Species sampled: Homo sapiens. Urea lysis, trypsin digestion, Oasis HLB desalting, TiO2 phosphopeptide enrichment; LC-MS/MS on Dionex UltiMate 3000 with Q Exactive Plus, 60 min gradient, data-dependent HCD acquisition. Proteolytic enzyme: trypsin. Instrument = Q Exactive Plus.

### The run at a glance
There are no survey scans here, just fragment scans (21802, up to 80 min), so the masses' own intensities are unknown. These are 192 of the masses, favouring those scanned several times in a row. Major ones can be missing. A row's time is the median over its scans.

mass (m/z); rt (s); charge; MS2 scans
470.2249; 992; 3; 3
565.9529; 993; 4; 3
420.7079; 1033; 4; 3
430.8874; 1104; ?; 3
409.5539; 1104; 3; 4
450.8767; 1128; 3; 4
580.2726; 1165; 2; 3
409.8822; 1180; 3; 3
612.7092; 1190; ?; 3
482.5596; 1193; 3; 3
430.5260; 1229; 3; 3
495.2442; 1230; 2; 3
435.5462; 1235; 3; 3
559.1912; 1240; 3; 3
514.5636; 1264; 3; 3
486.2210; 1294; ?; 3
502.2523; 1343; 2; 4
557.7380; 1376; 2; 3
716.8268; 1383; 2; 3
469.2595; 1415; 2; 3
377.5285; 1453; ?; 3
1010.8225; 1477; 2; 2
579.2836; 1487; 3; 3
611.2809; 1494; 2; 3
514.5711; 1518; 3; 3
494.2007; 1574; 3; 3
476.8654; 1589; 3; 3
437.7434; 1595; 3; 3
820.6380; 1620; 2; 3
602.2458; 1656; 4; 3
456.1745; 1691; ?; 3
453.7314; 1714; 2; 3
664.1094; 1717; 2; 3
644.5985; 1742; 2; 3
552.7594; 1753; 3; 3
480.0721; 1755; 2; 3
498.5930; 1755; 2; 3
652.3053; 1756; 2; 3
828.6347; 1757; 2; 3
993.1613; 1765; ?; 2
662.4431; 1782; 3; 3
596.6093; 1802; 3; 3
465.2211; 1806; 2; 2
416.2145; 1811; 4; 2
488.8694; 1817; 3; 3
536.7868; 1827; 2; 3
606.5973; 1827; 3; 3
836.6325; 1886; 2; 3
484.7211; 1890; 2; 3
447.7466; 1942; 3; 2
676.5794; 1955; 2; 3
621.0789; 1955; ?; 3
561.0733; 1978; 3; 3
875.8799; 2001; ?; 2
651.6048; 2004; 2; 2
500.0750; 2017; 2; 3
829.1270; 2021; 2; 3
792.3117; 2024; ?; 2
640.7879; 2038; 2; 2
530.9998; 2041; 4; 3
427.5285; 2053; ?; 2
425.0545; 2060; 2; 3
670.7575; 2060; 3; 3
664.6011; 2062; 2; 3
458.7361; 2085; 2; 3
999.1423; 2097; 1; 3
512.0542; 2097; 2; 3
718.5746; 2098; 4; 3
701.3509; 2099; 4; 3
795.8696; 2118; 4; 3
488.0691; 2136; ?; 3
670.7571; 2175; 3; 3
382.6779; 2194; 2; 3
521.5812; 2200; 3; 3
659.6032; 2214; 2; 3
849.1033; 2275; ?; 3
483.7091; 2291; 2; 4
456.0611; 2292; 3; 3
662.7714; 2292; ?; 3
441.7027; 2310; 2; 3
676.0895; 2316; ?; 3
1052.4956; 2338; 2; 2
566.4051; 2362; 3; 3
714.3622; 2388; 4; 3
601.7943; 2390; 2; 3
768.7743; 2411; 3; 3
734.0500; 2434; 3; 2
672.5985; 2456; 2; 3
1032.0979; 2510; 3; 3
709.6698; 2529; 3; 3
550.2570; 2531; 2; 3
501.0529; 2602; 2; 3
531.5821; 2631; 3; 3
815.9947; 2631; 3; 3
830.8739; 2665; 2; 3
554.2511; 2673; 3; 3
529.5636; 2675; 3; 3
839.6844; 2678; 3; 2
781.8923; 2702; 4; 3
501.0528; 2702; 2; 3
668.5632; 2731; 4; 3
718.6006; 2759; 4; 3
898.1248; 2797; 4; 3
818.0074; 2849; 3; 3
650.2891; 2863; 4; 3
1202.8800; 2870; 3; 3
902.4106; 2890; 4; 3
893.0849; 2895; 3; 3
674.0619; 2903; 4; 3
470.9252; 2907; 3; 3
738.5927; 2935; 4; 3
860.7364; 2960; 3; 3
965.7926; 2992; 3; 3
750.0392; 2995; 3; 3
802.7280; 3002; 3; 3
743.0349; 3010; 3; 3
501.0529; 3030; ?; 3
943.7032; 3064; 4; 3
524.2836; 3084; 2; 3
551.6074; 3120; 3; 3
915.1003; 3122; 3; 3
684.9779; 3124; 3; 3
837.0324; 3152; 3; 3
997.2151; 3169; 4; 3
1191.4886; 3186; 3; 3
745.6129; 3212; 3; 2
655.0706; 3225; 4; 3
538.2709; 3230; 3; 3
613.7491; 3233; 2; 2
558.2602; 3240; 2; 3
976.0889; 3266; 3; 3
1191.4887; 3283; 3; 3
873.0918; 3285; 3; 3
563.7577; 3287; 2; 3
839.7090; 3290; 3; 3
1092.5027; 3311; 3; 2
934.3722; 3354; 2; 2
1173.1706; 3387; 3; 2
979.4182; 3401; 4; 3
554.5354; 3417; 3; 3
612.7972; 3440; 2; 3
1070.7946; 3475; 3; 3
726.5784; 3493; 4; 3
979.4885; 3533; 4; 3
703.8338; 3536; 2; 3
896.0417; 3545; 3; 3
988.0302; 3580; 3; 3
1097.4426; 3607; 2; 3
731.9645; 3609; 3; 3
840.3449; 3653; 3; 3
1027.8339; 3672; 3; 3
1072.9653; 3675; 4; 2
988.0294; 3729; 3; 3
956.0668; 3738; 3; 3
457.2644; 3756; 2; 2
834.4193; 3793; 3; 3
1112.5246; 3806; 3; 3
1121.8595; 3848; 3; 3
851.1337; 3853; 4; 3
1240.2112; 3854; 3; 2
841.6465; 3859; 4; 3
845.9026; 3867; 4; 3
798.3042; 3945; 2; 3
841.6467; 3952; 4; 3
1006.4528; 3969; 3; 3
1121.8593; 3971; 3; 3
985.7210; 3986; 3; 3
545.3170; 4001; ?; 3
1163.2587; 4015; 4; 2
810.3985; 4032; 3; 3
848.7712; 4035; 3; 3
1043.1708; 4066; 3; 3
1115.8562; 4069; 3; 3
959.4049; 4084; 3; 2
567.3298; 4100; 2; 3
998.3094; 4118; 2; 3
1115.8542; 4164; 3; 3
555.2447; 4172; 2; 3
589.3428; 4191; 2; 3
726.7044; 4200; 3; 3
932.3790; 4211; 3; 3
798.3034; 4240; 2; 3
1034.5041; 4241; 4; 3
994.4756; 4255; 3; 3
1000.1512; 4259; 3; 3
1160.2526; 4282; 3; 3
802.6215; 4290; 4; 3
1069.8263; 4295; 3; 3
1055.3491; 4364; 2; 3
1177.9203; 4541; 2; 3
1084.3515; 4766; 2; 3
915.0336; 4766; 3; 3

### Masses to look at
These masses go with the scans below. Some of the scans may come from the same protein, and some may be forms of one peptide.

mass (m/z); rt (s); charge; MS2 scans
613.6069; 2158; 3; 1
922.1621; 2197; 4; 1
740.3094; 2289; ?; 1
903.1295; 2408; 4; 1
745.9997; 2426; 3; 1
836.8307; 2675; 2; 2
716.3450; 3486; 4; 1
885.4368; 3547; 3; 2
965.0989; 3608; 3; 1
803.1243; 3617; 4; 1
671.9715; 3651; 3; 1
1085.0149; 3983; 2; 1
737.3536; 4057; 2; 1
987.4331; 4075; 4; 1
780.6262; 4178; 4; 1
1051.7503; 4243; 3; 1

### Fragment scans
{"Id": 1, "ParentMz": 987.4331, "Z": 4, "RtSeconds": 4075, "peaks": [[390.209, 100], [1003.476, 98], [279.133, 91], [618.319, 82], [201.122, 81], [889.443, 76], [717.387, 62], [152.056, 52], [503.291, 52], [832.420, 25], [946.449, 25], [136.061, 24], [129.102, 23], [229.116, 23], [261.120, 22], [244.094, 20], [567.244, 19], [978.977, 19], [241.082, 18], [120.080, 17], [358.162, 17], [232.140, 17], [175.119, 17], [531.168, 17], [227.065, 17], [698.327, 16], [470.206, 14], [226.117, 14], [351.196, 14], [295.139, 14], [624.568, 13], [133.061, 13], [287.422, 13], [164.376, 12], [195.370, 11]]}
Possible sequences:
#1 DLETGT[Phospho]VLFEIAKPC[Carbamidomethyl]VSDQEEDEEEGGGDVDISAGR: toss-up
#2 DLETGTVLFEIAKPC[Carbamidomethyl]VS[Phospho]DQEEDEEEGGGDVDISAGR: long shot
#3 DLET[Phospho]GTVLFEIAKPC[Carbamidomethyl]VSDQEEDEEEGGGDVDISAGR: long shot
Ions assigned for the leading candidate:
ion	m/z
y4	390.21
y11	1003.48
y6	618.32
a2	201.12
y9	889.44
y7	717.39
y5	503.29
y8	832.42
y10	946.45
b2	229.12
int. DQ	244.09
imm. F	120.08
b3	358.16
y2	232.14
y1	175.12
b7-H3PO4	698.33

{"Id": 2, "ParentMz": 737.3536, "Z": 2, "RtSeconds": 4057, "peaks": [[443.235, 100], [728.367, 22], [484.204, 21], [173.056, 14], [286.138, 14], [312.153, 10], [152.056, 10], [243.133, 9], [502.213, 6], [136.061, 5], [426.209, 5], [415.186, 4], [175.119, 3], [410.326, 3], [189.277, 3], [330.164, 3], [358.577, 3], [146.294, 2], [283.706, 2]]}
Possible sequences:
#1 [Carbamyl]-ELESMIGIDPGNR: very likely
Ions assigned:
ion	m/z
y4	443.24
y7	728.37
b4-H2O	484.20
b1	173.06
b2	286.14
int. LES-H2O	312.15
int. LE	243.13
b4	502.21
y4-NH3	426.21
b3	415.19
y1	175.12
int. LES	330.16

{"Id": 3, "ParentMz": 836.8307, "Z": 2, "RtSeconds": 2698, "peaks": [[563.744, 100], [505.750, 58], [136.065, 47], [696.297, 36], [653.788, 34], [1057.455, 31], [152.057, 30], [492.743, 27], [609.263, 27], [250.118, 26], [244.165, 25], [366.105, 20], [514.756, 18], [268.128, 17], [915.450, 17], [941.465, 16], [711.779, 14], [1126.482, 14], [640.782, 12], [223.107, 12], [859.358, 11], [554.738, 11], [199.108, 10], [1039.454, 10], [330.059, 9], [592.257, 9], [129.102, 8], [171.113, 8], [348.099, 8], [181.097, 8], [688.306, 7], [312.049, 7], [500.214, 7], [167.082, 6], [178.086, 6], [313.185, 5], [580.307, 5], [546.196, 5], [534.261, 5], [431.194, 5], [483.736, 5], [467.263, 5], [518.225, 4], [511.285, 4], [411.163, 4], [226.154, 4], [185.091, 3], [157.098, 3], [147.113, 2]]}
Possible sequences:
#1 YSPTS[Phospho]PTYSPTS[Phospho]PK: near certain
Ions assigned:
ion	m/z
y10-H3PO4++	563.74
y6	696.30
y9	1057.46
y5	609.26
y2	244.17
int. PTS[Phospho]	366.11
y12++	711.78
y10-H3PO4	1126.48
a2	223.11
y7	859.36
y9-H2O	1039.45
y1-H2O	129.10
y3-H3PO4	313.19
b4-H2O	431.19
b5-H3PO4	518.23
y5-H3PO4	511.29
y3	411.16
y2-H2O	226.15
y1	147.11

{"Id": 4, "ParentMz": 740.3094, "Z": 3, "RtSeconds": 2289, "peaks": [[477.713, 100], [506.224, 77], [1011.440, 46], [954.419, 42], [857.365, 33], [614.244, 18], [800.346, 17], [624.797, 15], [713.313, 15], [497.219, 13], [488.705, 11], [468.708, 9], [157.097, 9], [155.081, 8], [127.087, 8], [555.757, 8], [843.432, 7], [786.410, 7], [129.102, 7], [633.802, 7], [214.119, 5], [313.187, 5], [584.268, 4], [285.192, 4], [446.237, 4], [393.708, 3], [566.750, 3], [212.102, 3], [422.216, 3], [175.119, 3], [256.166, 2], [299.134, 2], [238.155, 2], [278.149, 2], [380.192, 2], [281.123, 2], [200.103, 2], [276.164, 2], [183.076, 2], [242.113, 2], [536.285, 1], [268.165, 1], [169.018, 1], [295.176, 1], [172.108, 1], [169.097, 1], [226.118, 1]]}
Possible sequences:
#1 T[Phospho]AVSM[Oxidation]SAHPTWGPGSGRS[Phospho]TR: long shot
#2 T[Phospho]AVSM[Oxidation]SAHPTWGPGS[Phospho]GRSTR: long shot
#3 TAVSM[Oxidation]S[Phospho]AHPTWGPGSGRS[Phospho]TR: long shot
#4 TAVSM[Oxidation]S[Phospho]AHPTWGPGS[Phospho]GRSTR: long shot
Ions assigned for the leading candidate:
ion	m/z
y9++	477.71
y9	954.42
y7	800.35
y9-H2O++	468.71
b2-H3PO4	155.08
b11-H3PO4++	584.27
int. GPG	212.10
y1	175.12
int. GPGS	299.13
y2	276.16
int. PGS	242.11

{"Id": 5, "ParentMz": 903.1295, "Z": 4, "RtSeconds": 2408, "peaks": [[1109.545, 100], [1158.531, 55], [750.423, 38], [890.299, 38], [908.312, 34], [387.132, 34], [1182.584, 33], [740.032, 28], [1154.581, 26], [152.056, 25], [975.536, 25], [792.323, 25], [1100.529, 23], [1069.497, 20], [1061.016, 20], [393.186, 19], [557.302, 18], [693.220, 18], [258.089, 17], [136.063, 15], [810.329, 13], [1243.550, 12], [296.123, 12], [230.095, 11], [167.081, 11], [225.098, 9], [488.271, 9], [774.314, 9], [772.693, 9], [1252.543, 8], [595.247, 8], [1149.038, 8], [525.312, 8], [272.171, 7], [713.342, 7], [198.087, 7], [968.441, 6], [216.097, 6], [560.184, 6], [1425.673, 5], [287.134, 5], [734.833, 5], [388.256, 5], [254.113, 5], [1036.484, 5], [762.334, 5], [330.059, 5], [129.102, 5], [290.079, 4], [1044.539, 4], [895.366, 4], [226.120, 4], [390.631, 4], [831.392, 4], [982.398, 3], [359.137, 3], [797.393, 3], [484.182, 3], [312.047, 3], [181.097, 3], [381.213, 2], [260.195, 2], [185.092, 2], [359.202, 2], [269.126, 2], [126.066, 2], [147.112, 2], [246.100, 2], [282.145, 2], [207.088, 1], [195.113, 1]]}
Possible sequences:
#1 HSS[Phospho]VSDSQPC[Carbamidomethyl]EPPSVGTEYSQGAS[Phospho]PQPQHQLK: toss-up
#2 HSSVS[Phospho]DSQPC[Carbamidomethyl]EPPSVGTEYSQGAS[Phospho]PQPQHQLK: long shot
#3 HS[Phospho]SVSDSQPC[Carbamidomethyl]EPPSVGTEYSQGAS[Phospho]PQPQHQLK: long shot
Ions assigned for the leading candidate:
ion	m/z
y21-H3PO4++	1109.55
y21++	1158.53
y6	750.42
b8-H2O	890.30
b8	908.31
int. PC[Carbamidomethyl]E	387.13
y8	975.54
y20-H3PO4++	1061.02
b4-H3PO4	393.19
b6	693.22
int. PC[Carbamidomethyl]	258.09
b8-H3PO4	810.33
int. PC[Carbamidomethyl]-CO	230.10
int. PS-H2O	167.08
b2	225.10
y8++	488.27
y21+++	772.69
b6-H3PO4	595.25
y4	525.31
int. SQ-H2O	198.09
y17++	968.44
int. SQ	216.10
b5-H2O	560.18
y13-NH3++	734.83
y3	388.26
y1-H2O	129.10
int. C[Carbamidomethyl]E	290.08
int. QP	226.12
b7++	390.63
int. PC[Carbamidomethyl]EP	484.18
int. PPSV	381.21
y2	260.20
int. PS	185.09
y1	147.11
int. PPS	282.15
b2-H2O	207.09
int. PP	195.11

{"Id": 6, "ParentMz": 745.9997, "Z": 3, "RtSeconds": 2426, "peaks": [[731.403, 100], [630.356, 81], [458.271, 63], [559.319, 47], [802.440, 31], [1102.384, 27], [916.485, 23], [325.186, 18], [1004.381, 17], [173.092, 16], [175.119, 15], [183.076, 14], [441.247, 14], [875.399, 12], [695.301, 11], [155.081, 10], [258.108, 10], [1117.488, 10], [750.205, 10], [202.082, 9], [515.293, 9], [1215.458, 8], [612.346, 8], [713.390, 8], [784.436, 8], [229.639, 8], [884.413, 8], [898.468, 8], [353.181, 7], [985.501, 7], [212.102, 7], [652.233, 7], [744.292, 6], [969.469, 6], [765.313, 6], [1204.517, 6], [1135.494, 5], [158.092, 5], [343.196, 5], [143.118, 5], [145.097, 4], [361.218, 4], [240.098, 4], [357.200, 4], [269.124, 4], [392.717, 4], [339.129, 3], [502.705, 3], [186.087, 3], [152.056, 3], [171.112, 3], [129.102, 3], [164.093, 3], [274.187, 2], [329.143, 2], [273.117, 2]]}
Possible sequences:
#1 EAGLS[Phospho]QSHDDLSNATATPSVR: toss-up
#2 EAGLSQS[Phospho]HDDLSNATATPSVR: toss-up
Ions assigned for the leading candidate:
ion	m/z
y7	731.40
y6	630.36
y4	458.27
y5	559.32
y8	802.44
b10-H2O	1102.38
y9	916.49
a2	173.09
y1	175.12
b2-H2O	183.08
y4-NH3	441.25
b3	258.11
int. SN	202.08
b11-H2O	1215.46
y6-H2O	612.35
y7-H2O	713.39
y8-H2O	784.44
y4++	229.64
y17-H3PO4++	884.41
y9-H2O	898.47
b4-H2O	353.18
y10-H2O	985.50
b14-H2O++	744.29
y19-H3PO4++	969.47
b11-H3PO4	1135.49
y1-NH3	158.09
int. GL-CO	143.12
y3	361.22
b3-H2O	240.10
y7-H2O++	357.20
y8-H2O++	392.72
int. NA	186.09
int. GL	171.11
y2	274.19
int. SNA	273.12

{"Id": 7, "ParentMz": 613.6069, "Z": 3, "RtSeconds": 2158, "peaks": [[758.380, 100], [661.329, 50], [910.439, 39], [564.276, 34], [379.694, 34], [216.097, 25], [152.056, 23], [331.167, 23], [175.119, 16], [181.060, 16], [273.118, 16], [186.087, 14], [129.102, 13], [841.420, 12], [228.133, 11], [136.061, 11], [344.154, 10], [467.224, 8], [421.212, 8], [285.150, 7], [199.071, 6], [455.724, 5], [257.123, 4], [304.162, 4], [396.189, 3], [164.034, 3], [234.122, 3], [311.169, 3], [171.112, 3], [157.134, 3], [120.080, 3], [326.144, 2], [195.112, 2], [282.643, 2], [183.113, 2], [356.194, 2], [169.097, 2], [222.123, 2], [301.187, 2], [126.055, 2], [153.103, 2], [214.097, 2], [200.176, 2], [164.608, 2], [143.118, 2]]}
Possible sequences:
#1 SQGAVANANST[Phospho]PPPYER: very likely
Ions assigned:
ion	m/z
y6	758.38
y5	661.33
y4	564.28
y6++	379.69
b2	216.10
y5++	331.17
y1	175.12
b3	273.12
int. QG	186.09
y7-H3PO4	841.42
int. GAV	228.13
b4	344.15
y3	467.22
y7-H3PO4++	421.21
b2-NH3	199.07
int. QGA	257.12
y2	304.16
int. AV	171.11
b4-H2O	326.14
int. PP	195.11
y4++	282.64
int. QGAV	356.19
int. AV-CO	143.12

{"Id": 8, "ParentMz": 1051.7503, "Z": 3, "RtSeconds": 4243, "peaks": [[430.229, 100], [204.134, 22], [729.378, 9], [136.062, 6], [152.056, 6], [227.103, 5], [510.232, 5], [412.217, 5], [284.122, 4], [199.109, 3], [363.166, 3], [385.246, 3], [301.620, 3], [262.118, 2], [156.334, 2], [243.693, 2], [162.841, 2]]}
Possible sequences:
#1 TFNFLENADDS[Phospho]DEDEENDMIEGIPEGK: toss-up
Ions assigned:
ion	m/z
y4	430.23
y2	204.13
y7	729.38
int. PE	227.10
b4	510.23
y4-H2O	412.22
int. PEG	284.12
int. PE-CO	199.11
b3	363.17
int. FN	262.12

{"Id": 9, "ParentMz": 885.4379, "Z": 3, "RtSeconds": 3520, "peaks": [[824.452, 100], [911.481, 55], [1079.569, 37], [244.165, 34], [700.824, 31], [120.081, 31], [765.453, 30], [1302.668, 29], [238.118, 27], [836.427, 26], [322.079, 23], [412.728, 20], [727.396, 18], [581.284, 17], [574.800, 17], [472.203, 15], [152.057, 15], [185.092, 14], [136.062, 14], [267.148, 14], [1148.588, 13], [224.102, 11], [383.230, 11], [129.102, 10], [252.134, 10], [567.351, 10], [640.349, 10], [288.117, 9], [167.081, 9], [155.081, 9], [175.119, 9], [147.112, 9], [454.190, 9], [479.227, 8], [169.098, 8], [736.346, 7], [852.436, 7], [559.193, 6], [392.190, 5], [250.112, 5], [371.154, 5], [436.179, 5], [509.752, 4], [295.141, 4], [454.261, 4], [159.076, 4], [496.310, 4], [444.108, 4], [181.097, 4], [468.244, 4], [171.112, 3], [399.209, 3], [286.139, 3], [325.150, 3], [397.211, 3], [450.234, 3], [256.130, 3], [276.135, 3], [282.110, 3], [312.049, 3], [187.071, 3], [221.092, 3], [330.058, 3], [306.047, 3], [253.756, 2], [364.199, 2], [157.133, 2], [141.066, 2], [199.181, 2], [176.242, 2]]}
Possible sequences:
#1 ADTTTPTPTAILAPGS[Phospho]PASPPGSLEPK: very likely
Ions assigned:
ion	m/z
y8	824.45
y9	911.48
y11	1079.57
y2	244.17
y14++	700.82
y14-H3PO4	1302.67
int. PAS-H2O	238.12
int. PGS[Phospho]	322.08
y8++	412.73
y7	727.40
y12-H3PO4++	574.80
b5-H2O	472.20
int. SP	185.09
y12-H3PO4	1148.59
int. PTAI	383.23
y1-H2O	129.10
int. PPG	252.13
int. PTAILA	567.35
b3	288.12
int. SP-H2O	167.08
int. PG	155.08
y1	147.11
int. AP	169.10
y15++	736.35
b4-H2O	371.15
a2	159.08
int. PTAIL	496.31
int. PTPTA	468.24
int. PASPP	450.23
int. PAS	256.13
b2	187.07
y7++	364.20

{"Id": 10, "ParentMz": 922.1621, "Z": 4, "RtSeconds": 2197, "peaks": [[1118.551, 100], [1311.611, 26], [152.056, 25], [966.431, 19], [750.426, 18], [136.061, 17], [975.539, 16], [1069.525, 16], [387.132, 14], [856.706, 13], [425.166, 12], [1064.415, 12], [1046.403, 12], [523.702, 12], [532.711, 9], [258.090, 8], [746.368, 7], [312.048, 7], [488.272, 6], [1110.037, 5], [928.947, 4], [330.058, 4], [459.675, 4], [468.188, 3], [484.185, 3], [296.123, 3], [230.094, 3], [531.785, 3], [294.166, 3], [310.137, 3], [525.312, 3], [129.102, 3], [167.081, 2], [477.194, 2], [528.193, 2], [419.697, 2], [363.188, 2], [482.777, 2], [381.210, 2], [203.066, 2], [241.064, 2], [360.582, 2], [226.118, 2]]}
Possible sequences:
#1 RHS[Phospho]SVSDSQPC[Carbamidomethyl]EPPSVGTEYSQGASPQPQHQLK: toss-up
#2 RHSS[Phospho]VSDSQPC[Carbamidomethyl]EPPSVGTEYSQGASPQPQHQLK: long shot
#3 RHSSVS[Phospho]DSQPC[Carbamidomethyl]EPPSVGTEYSQGASPQPQHQLK: long shot
Ions assigned for the leading candidate:
ion	m/z
y21++	1118.55
y24++	1311.61
b9-H3PO4	966.43
y6	750.43
y8	975.54
int. PC[Carbamidomethyl]E	387.13
b7++	425.17
b9	1064.42
b9-H2O	1046.40
b9-H2O++	523.70
b9++	532.71
int. PC[Carbamidomethyl]	258.09
y8++	488.27
y21-NH3++	1110.04
b8-H2O++	459.68
b12+++	484.19
int. PC[Carbamidomethyl]-CO	230.09
y9++	531.79
b2	294.17
y4	525.31
y1-H2O	129.10
b8-H3PO4++	419.70
b3-H3PO4	363.19
int. PPSV	381.21
int. SD	203.07
int. QP	226.12

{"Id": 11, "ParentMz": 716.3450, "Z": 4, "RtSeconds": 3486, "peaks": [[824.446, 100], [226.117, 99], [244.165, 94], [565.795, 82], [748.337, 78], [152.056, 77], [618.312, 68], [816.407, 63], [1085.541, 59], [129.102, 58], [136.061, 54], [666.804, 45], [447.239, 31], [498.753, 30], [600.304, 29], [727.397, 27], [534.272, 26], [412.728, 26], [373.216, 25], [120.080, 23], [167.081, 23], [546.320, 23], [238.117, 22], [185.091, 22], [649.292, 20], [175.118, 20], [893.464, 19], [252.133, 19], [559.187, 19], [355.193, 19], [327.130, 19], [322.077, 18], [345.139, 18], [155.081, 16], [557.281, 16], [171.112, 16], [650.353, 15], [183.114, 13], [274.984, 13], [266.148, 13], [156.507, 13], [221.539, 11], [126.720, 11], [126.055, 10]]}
Compared with scan 9, this peptide measures about 208.06 Da heavier. Recurring here: that scan's y2, y7, y8 and y8++.
Possible sequences:
#1 KADTTTPTPTAILAPGS[Phospho]PAS[Phospho]PPGSLEPK: likely
#2 KADTTTPTPT[Phospho]AILAPGSPAS[Phospho]PPGSLEPK: long shot
Ions assigned for the leading candidate:
ion	m/z
y8	824.45
int. APG	226.12
y2	244.17
b6	618.31
b8	816.41
b11	1085.54
y1-H2O	129.10
y9-H3PO4++	447.24
b10-H2O++	498.75
b6-H2O	600.30
y7	727.40
b11-H2O++	534.27
y8++	412.73
y9-H3PO4	893.46
int. PPG	252.13
y3-H2O	355.19
int. PGS[Phospho]	322.08
int. PG	155.08
b2-NH3	183.11

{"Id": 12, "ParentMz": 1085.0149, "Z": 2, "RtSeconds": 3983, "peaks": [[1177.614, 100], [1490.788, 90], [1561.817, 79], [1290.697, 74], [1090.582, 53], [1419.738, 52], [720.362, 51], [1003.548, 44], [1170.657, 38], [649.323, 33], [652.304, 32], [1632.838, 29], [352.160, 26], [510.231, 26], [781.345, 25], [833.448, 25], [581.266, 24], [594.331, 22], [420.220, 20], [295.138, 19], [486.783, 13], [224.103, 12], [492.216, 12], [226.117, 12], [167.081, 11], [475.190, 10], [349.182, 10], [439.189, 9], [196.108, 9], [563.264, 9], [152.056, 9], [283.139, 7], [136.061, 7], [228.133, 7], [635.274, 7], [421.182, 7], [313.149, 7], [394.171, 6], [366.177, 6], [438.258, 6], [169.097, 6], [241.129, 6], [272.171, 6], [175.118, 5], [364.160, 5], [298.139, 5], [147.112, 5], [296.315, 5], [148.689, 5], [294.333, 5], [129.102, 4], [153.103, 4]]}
Possible sequences:
#1 GS[Phospho]PQSAAAELSSGLLASAAASSR: near certain
Ions assigned:
ion	m/z
y13	1177.61
y16	1490.79
y17	1561.82
y14	1290.70
y12	1090.58
y15	1419.74
y8	720.36
y11	1003.55
y7	649.32
b8-H3PO4	652.30
y18	1632.84
b4-H3PO4	352.16
b6-H3PO4	510.23
b9-H3PO4	781.35
y9	833.45
b7-H3PO4	581.27
y4	420.22
int. PQS-H2O	295.14
b3-H3PO4	224.10
int. PQ	226.12
y3	349.18
b5-H3PO4	439.19
int. PQS	313.15
y1	175.12

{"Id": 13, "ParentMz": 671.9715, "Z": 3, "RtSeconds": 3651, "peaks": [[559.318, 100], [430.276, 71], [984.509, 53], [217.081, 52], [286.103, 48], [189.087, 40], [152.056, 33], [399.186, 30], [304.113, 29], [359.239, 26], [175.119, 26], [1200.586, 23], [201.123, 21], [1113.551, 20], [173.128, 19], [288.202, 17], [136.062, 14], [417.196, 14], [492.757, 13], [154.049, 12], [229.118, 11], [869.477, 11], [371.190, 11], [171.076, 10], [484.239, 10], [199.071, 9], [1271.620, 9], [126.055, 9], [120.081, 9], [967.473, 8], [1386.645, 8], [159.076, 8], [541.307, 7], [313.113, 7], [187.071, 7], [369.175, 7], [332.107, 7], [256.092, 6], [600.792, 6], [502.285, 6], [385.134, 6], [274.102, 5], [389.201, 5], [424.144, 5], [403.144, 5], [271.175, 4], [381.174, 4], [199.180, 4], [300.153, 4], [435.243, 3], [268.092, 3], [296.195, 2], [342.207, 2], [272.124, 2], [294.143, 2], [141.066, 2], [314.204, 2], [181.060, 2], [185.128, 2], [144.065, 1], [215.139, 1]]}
Possible sequences:
#1 SESLIDASEDS[Phospho]QLEAAIR: near certain
Ions assigned:
ion	m/z
y5	559.32
y4	430.28
y9-H3PO4	984.51
b2	217.08
b3-H2O	286.10
a2	189.09
b4-H2O	399.19
b3	304.11
y3	359.24
y1	175.12
y11-H3PO4	1200.59
int. SL	201.12
y10-H3PO4	1113.55
int. SL-CO	173.13
y2	288.20
b4	417.20
y9-H3PO4++	492.76
int. ID	229.12
y8-H3PO4	869.48
int. QLE	371.19
b2-H2O	199.07
y12-H3PO4	1271.62
y13-H3PO4	1386.65
int. AS	159.08
y5-H2O	541.31
int. DA	187.07
int. SED	332.11
int. DAS-H2O	256.09
y11-H3PO4++	600.79
int. DAS	274.10
a4	389.20
int. DASE	403.14
y2-NH3	271.18
int. IDA	300.15
y8-H3PO4++	435.24
int. SLI-H2O	296.20
int. EAA	272.12
int. AS-H2O	141.07
int. SLI	314.20
int. AI	185.13

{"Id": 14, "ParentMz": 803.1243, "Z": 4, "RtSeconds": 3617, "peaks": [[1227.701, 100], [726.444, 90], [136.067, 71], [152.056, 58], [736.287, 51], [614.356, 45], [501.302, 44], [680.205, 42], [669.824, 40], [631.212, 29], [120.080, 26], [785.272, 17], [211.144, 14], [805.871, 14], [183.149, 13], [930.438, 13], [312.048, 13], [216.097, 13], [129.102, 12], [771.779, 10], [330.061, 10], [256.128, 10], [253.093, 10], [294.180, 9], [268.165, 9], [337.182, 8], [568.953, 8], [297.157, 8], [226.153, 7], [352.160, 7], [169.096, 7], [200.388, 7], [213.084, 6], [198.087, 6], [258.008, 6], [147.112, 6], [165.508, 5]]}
Possible sequences:
#1 HDS[Phospho]SGSGHS[Phospho]AFEPLVASGVPASFVPKPGSLK: long shot
#2 HDS[Phospho]SGS[Phospho]GHSAFEPLVASGVPASFVPKPGSLK: long shot
#3 HDS[Phospho]S[Phospho]GSGHSAFEPLVASGVPASFVPKPGSLK: long shot
#4 HDSSGS[Phospho]GHS[Phospho]AFEPLVASGVPASFVPKPGSLK: long shot
Ions assigned for the leading candidate:
ion	m/z
y12	1227.70
y7	726.44
b14-H3PO4++	736.29
y12++	614.36
y5	501.30
b12++	680.21
b12-H3PO4++	631.21
imm. F	120.08
b14++	785.27
int. PL	211.14
int. PL-CO	183.15
int. ASG	216.10
y1-H2O	129.10
int. PAS	256.13
b2	253.09
int. VPA	268.17
int. PK	226.15
int. PA	169.10
int. ASG-H2O	198.09
y1	147.11

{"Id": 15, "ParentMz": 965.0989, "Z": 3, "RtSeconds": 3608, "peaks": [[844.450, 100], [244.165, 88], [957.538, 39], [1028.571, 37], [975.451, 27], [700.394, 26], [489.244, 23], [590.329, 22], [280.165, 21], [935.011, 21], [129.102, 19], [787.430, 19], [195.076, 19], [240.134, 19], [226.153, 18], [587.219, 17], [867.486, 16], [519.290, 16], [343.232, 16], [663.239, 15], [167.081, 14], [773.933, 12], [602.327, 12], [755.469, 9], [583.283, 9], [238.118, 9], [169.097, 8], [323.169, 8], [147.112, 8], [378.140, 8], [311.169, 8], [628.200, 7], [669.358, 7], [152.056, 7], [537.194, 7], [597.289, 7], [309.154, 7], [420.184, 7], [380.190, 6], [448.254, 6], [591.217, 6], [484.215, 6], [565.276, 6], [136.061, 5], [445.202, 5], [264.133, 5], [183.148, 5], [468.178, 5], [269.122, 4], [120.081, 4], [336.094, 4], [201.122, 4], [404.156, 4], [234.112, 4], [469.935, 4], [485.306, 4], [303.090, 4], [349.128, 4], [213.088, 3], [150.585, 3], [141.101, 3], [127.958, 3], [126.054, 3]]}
Possible sequences:
#1 TENGTC[Carbamidomethyl]PS[Phospho]PPQPLS[Phospho]PAAALGSGSAAAVPK: very likely
Ions assigned:
ion	m/z
y10	844.45
y2	244.17
y11	957.54
y12	1028.57
y8	700.39
y21-H3PO4++	935.01
y1-H2O	129.10
y9	787.43
int. PAA	240.13
y2-H2O	226.15
int. PS[Phospho]PPQ	587.22
y3	343.23
b6	663.24
y18-H3PO4++	773.93
int. PA	169.10
int. PPQ	323.17
y1	147.11
int. PLS[Phospho]	378.14
int. PAAA	311.17
int. S[Phospho]PA	336.09
y5	485.31
b2-H2O	213.09
int. PA-CO	141.10

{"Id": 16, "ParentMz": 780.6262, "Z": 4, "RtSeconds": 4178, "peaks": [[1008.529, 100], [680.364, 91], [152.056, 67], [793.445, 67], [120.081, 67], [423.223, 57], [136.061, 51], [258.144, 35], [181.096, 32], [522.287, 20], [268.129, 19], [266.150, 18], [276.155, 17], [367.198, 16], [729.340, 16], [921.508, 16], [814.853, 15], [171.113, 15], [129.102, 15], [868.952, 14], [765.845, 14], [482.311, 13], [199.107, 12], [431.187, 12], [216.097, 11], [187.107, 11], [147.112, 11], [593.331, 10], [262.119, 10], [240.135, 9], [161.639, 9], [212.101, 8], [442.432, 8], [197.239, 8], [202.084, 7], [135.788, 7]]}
Possible sequences:
#1 FNGS[Phospho]TEALDKLDADAVSPTVSQLSAVFEK: toss-up
#2 FNGSTEALDKLDADAVS[Phospho]PTVSQLSAVFEK: long shot
#3 FNGST[Phospho]EALDKLDADAVSPTVSQLSAVFEK: long shot
Ions assigned for the leading candidate:
ion	m/z
y9	1008.53
y6	680.36
y7	793.45
imm. F	120.08
y3	423.22
y2-H2O	258.14
int. PT-H2O	181.10
y4	522.29
y2	276.16
y8	921.51
b15++	814.85
int. AV	171.11
y1-H2O	129.10
b15-H3PO4++	765.85
int. PT	199.11
int. SQ	216.10
int. VS	187.11
y1	147.11
y5	593.33
b2	262.12

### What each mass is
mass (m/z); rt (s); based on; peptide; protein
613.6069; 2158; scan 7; SQGAVANANST[Phospho]PPPYER; RBM14
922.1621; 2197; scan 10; RHS[Phospho]SVSDSQPC[Carbamidomethyl]EPPSVGTEYSQGASPQPQHQLK (site uncertain); CUX1
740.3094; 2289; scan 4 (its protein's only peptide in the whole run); T[Phospho]AVSM[Oxidation]SAHPTWGPGSGRS[Phospho]TR (only a guess); FOLR3, if the peptide is right (rests on one peptide)
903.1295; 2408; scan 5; HSS[Phospho]VSDSQPC[Carbamidomethyl]EPPSVGTEYSQGAS[Phospho]PQPQHQLK (uncertain); CUX1, if the peptide is right
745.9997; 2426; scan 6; EAGLS[Phospho]QSHDDLSNATATPSVR (site uncertain); C2CD2L
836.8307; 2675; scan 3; YSPTS[Phospho]PTYSPTS[Phospho]PK; POLR2A
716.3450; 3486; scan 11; KADTTTPTPTAILAPGS[Phospho]PAS[Phospho]PPGSLEPK (site uncertain); BRD2
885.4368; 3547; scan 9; ADTTTPTPTAILAPGS[Phospho]PASPPGSLEPK; BRD2
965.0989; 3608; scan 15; TENGTC[Carbamidomethyl]PS[Phospho]PPQPLS[Phospho]PAAALGSGSAAAVPK; FOXC1
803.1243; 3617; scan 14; HDS[Phospho]SGSGHS[Phospho]AFEPLVASGVPASFVPKPGSLK (only a guess); POM121C, if the peptide is right
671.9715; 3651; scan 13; SESLIDASEDS[Phospho]QLEAAIR; UBXN7
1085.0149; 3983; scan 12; GS[Phospho]PQSAAAELSSGLLASAAASSR; FOXC1
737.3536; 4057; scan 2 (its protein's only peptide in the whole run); [Carbamyl]-ELESMIGIDPGNR; DGLUCY (rests on one peptide)
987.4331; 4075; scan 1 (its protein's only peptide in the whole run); DLETGT[Phospho]VLFEIAKPC[Carbamidomethyl]VSDQEEDEEEGGGDVDISAGR (site uncertain); UNC119B (rests on one peptide)
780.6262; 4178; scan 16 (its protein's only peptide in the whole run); FNGS[Phospho]TEALDKLDADAVSPTVSQLSAVFEK (site uncertain); PPP1R9B (rests on one peptide)
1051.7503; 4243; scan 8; TFNFLENADDS[Phospho]DEDEENDMIEGIPEGK (uncertain); STRN3, if the peptide is right

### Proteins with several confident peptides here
- Scans 9 and 11: 2 peptides of Bromodomain-containing protein 2 (BRD2, P25440). These scans cover residues 282-309 of its 801 residues.
- Scans 12 and 15: 2 peptides of Forkhead box protein C1 (FOXC1, Q12948). These scans cover residues 228-256 and 319-341 of its 553 residues.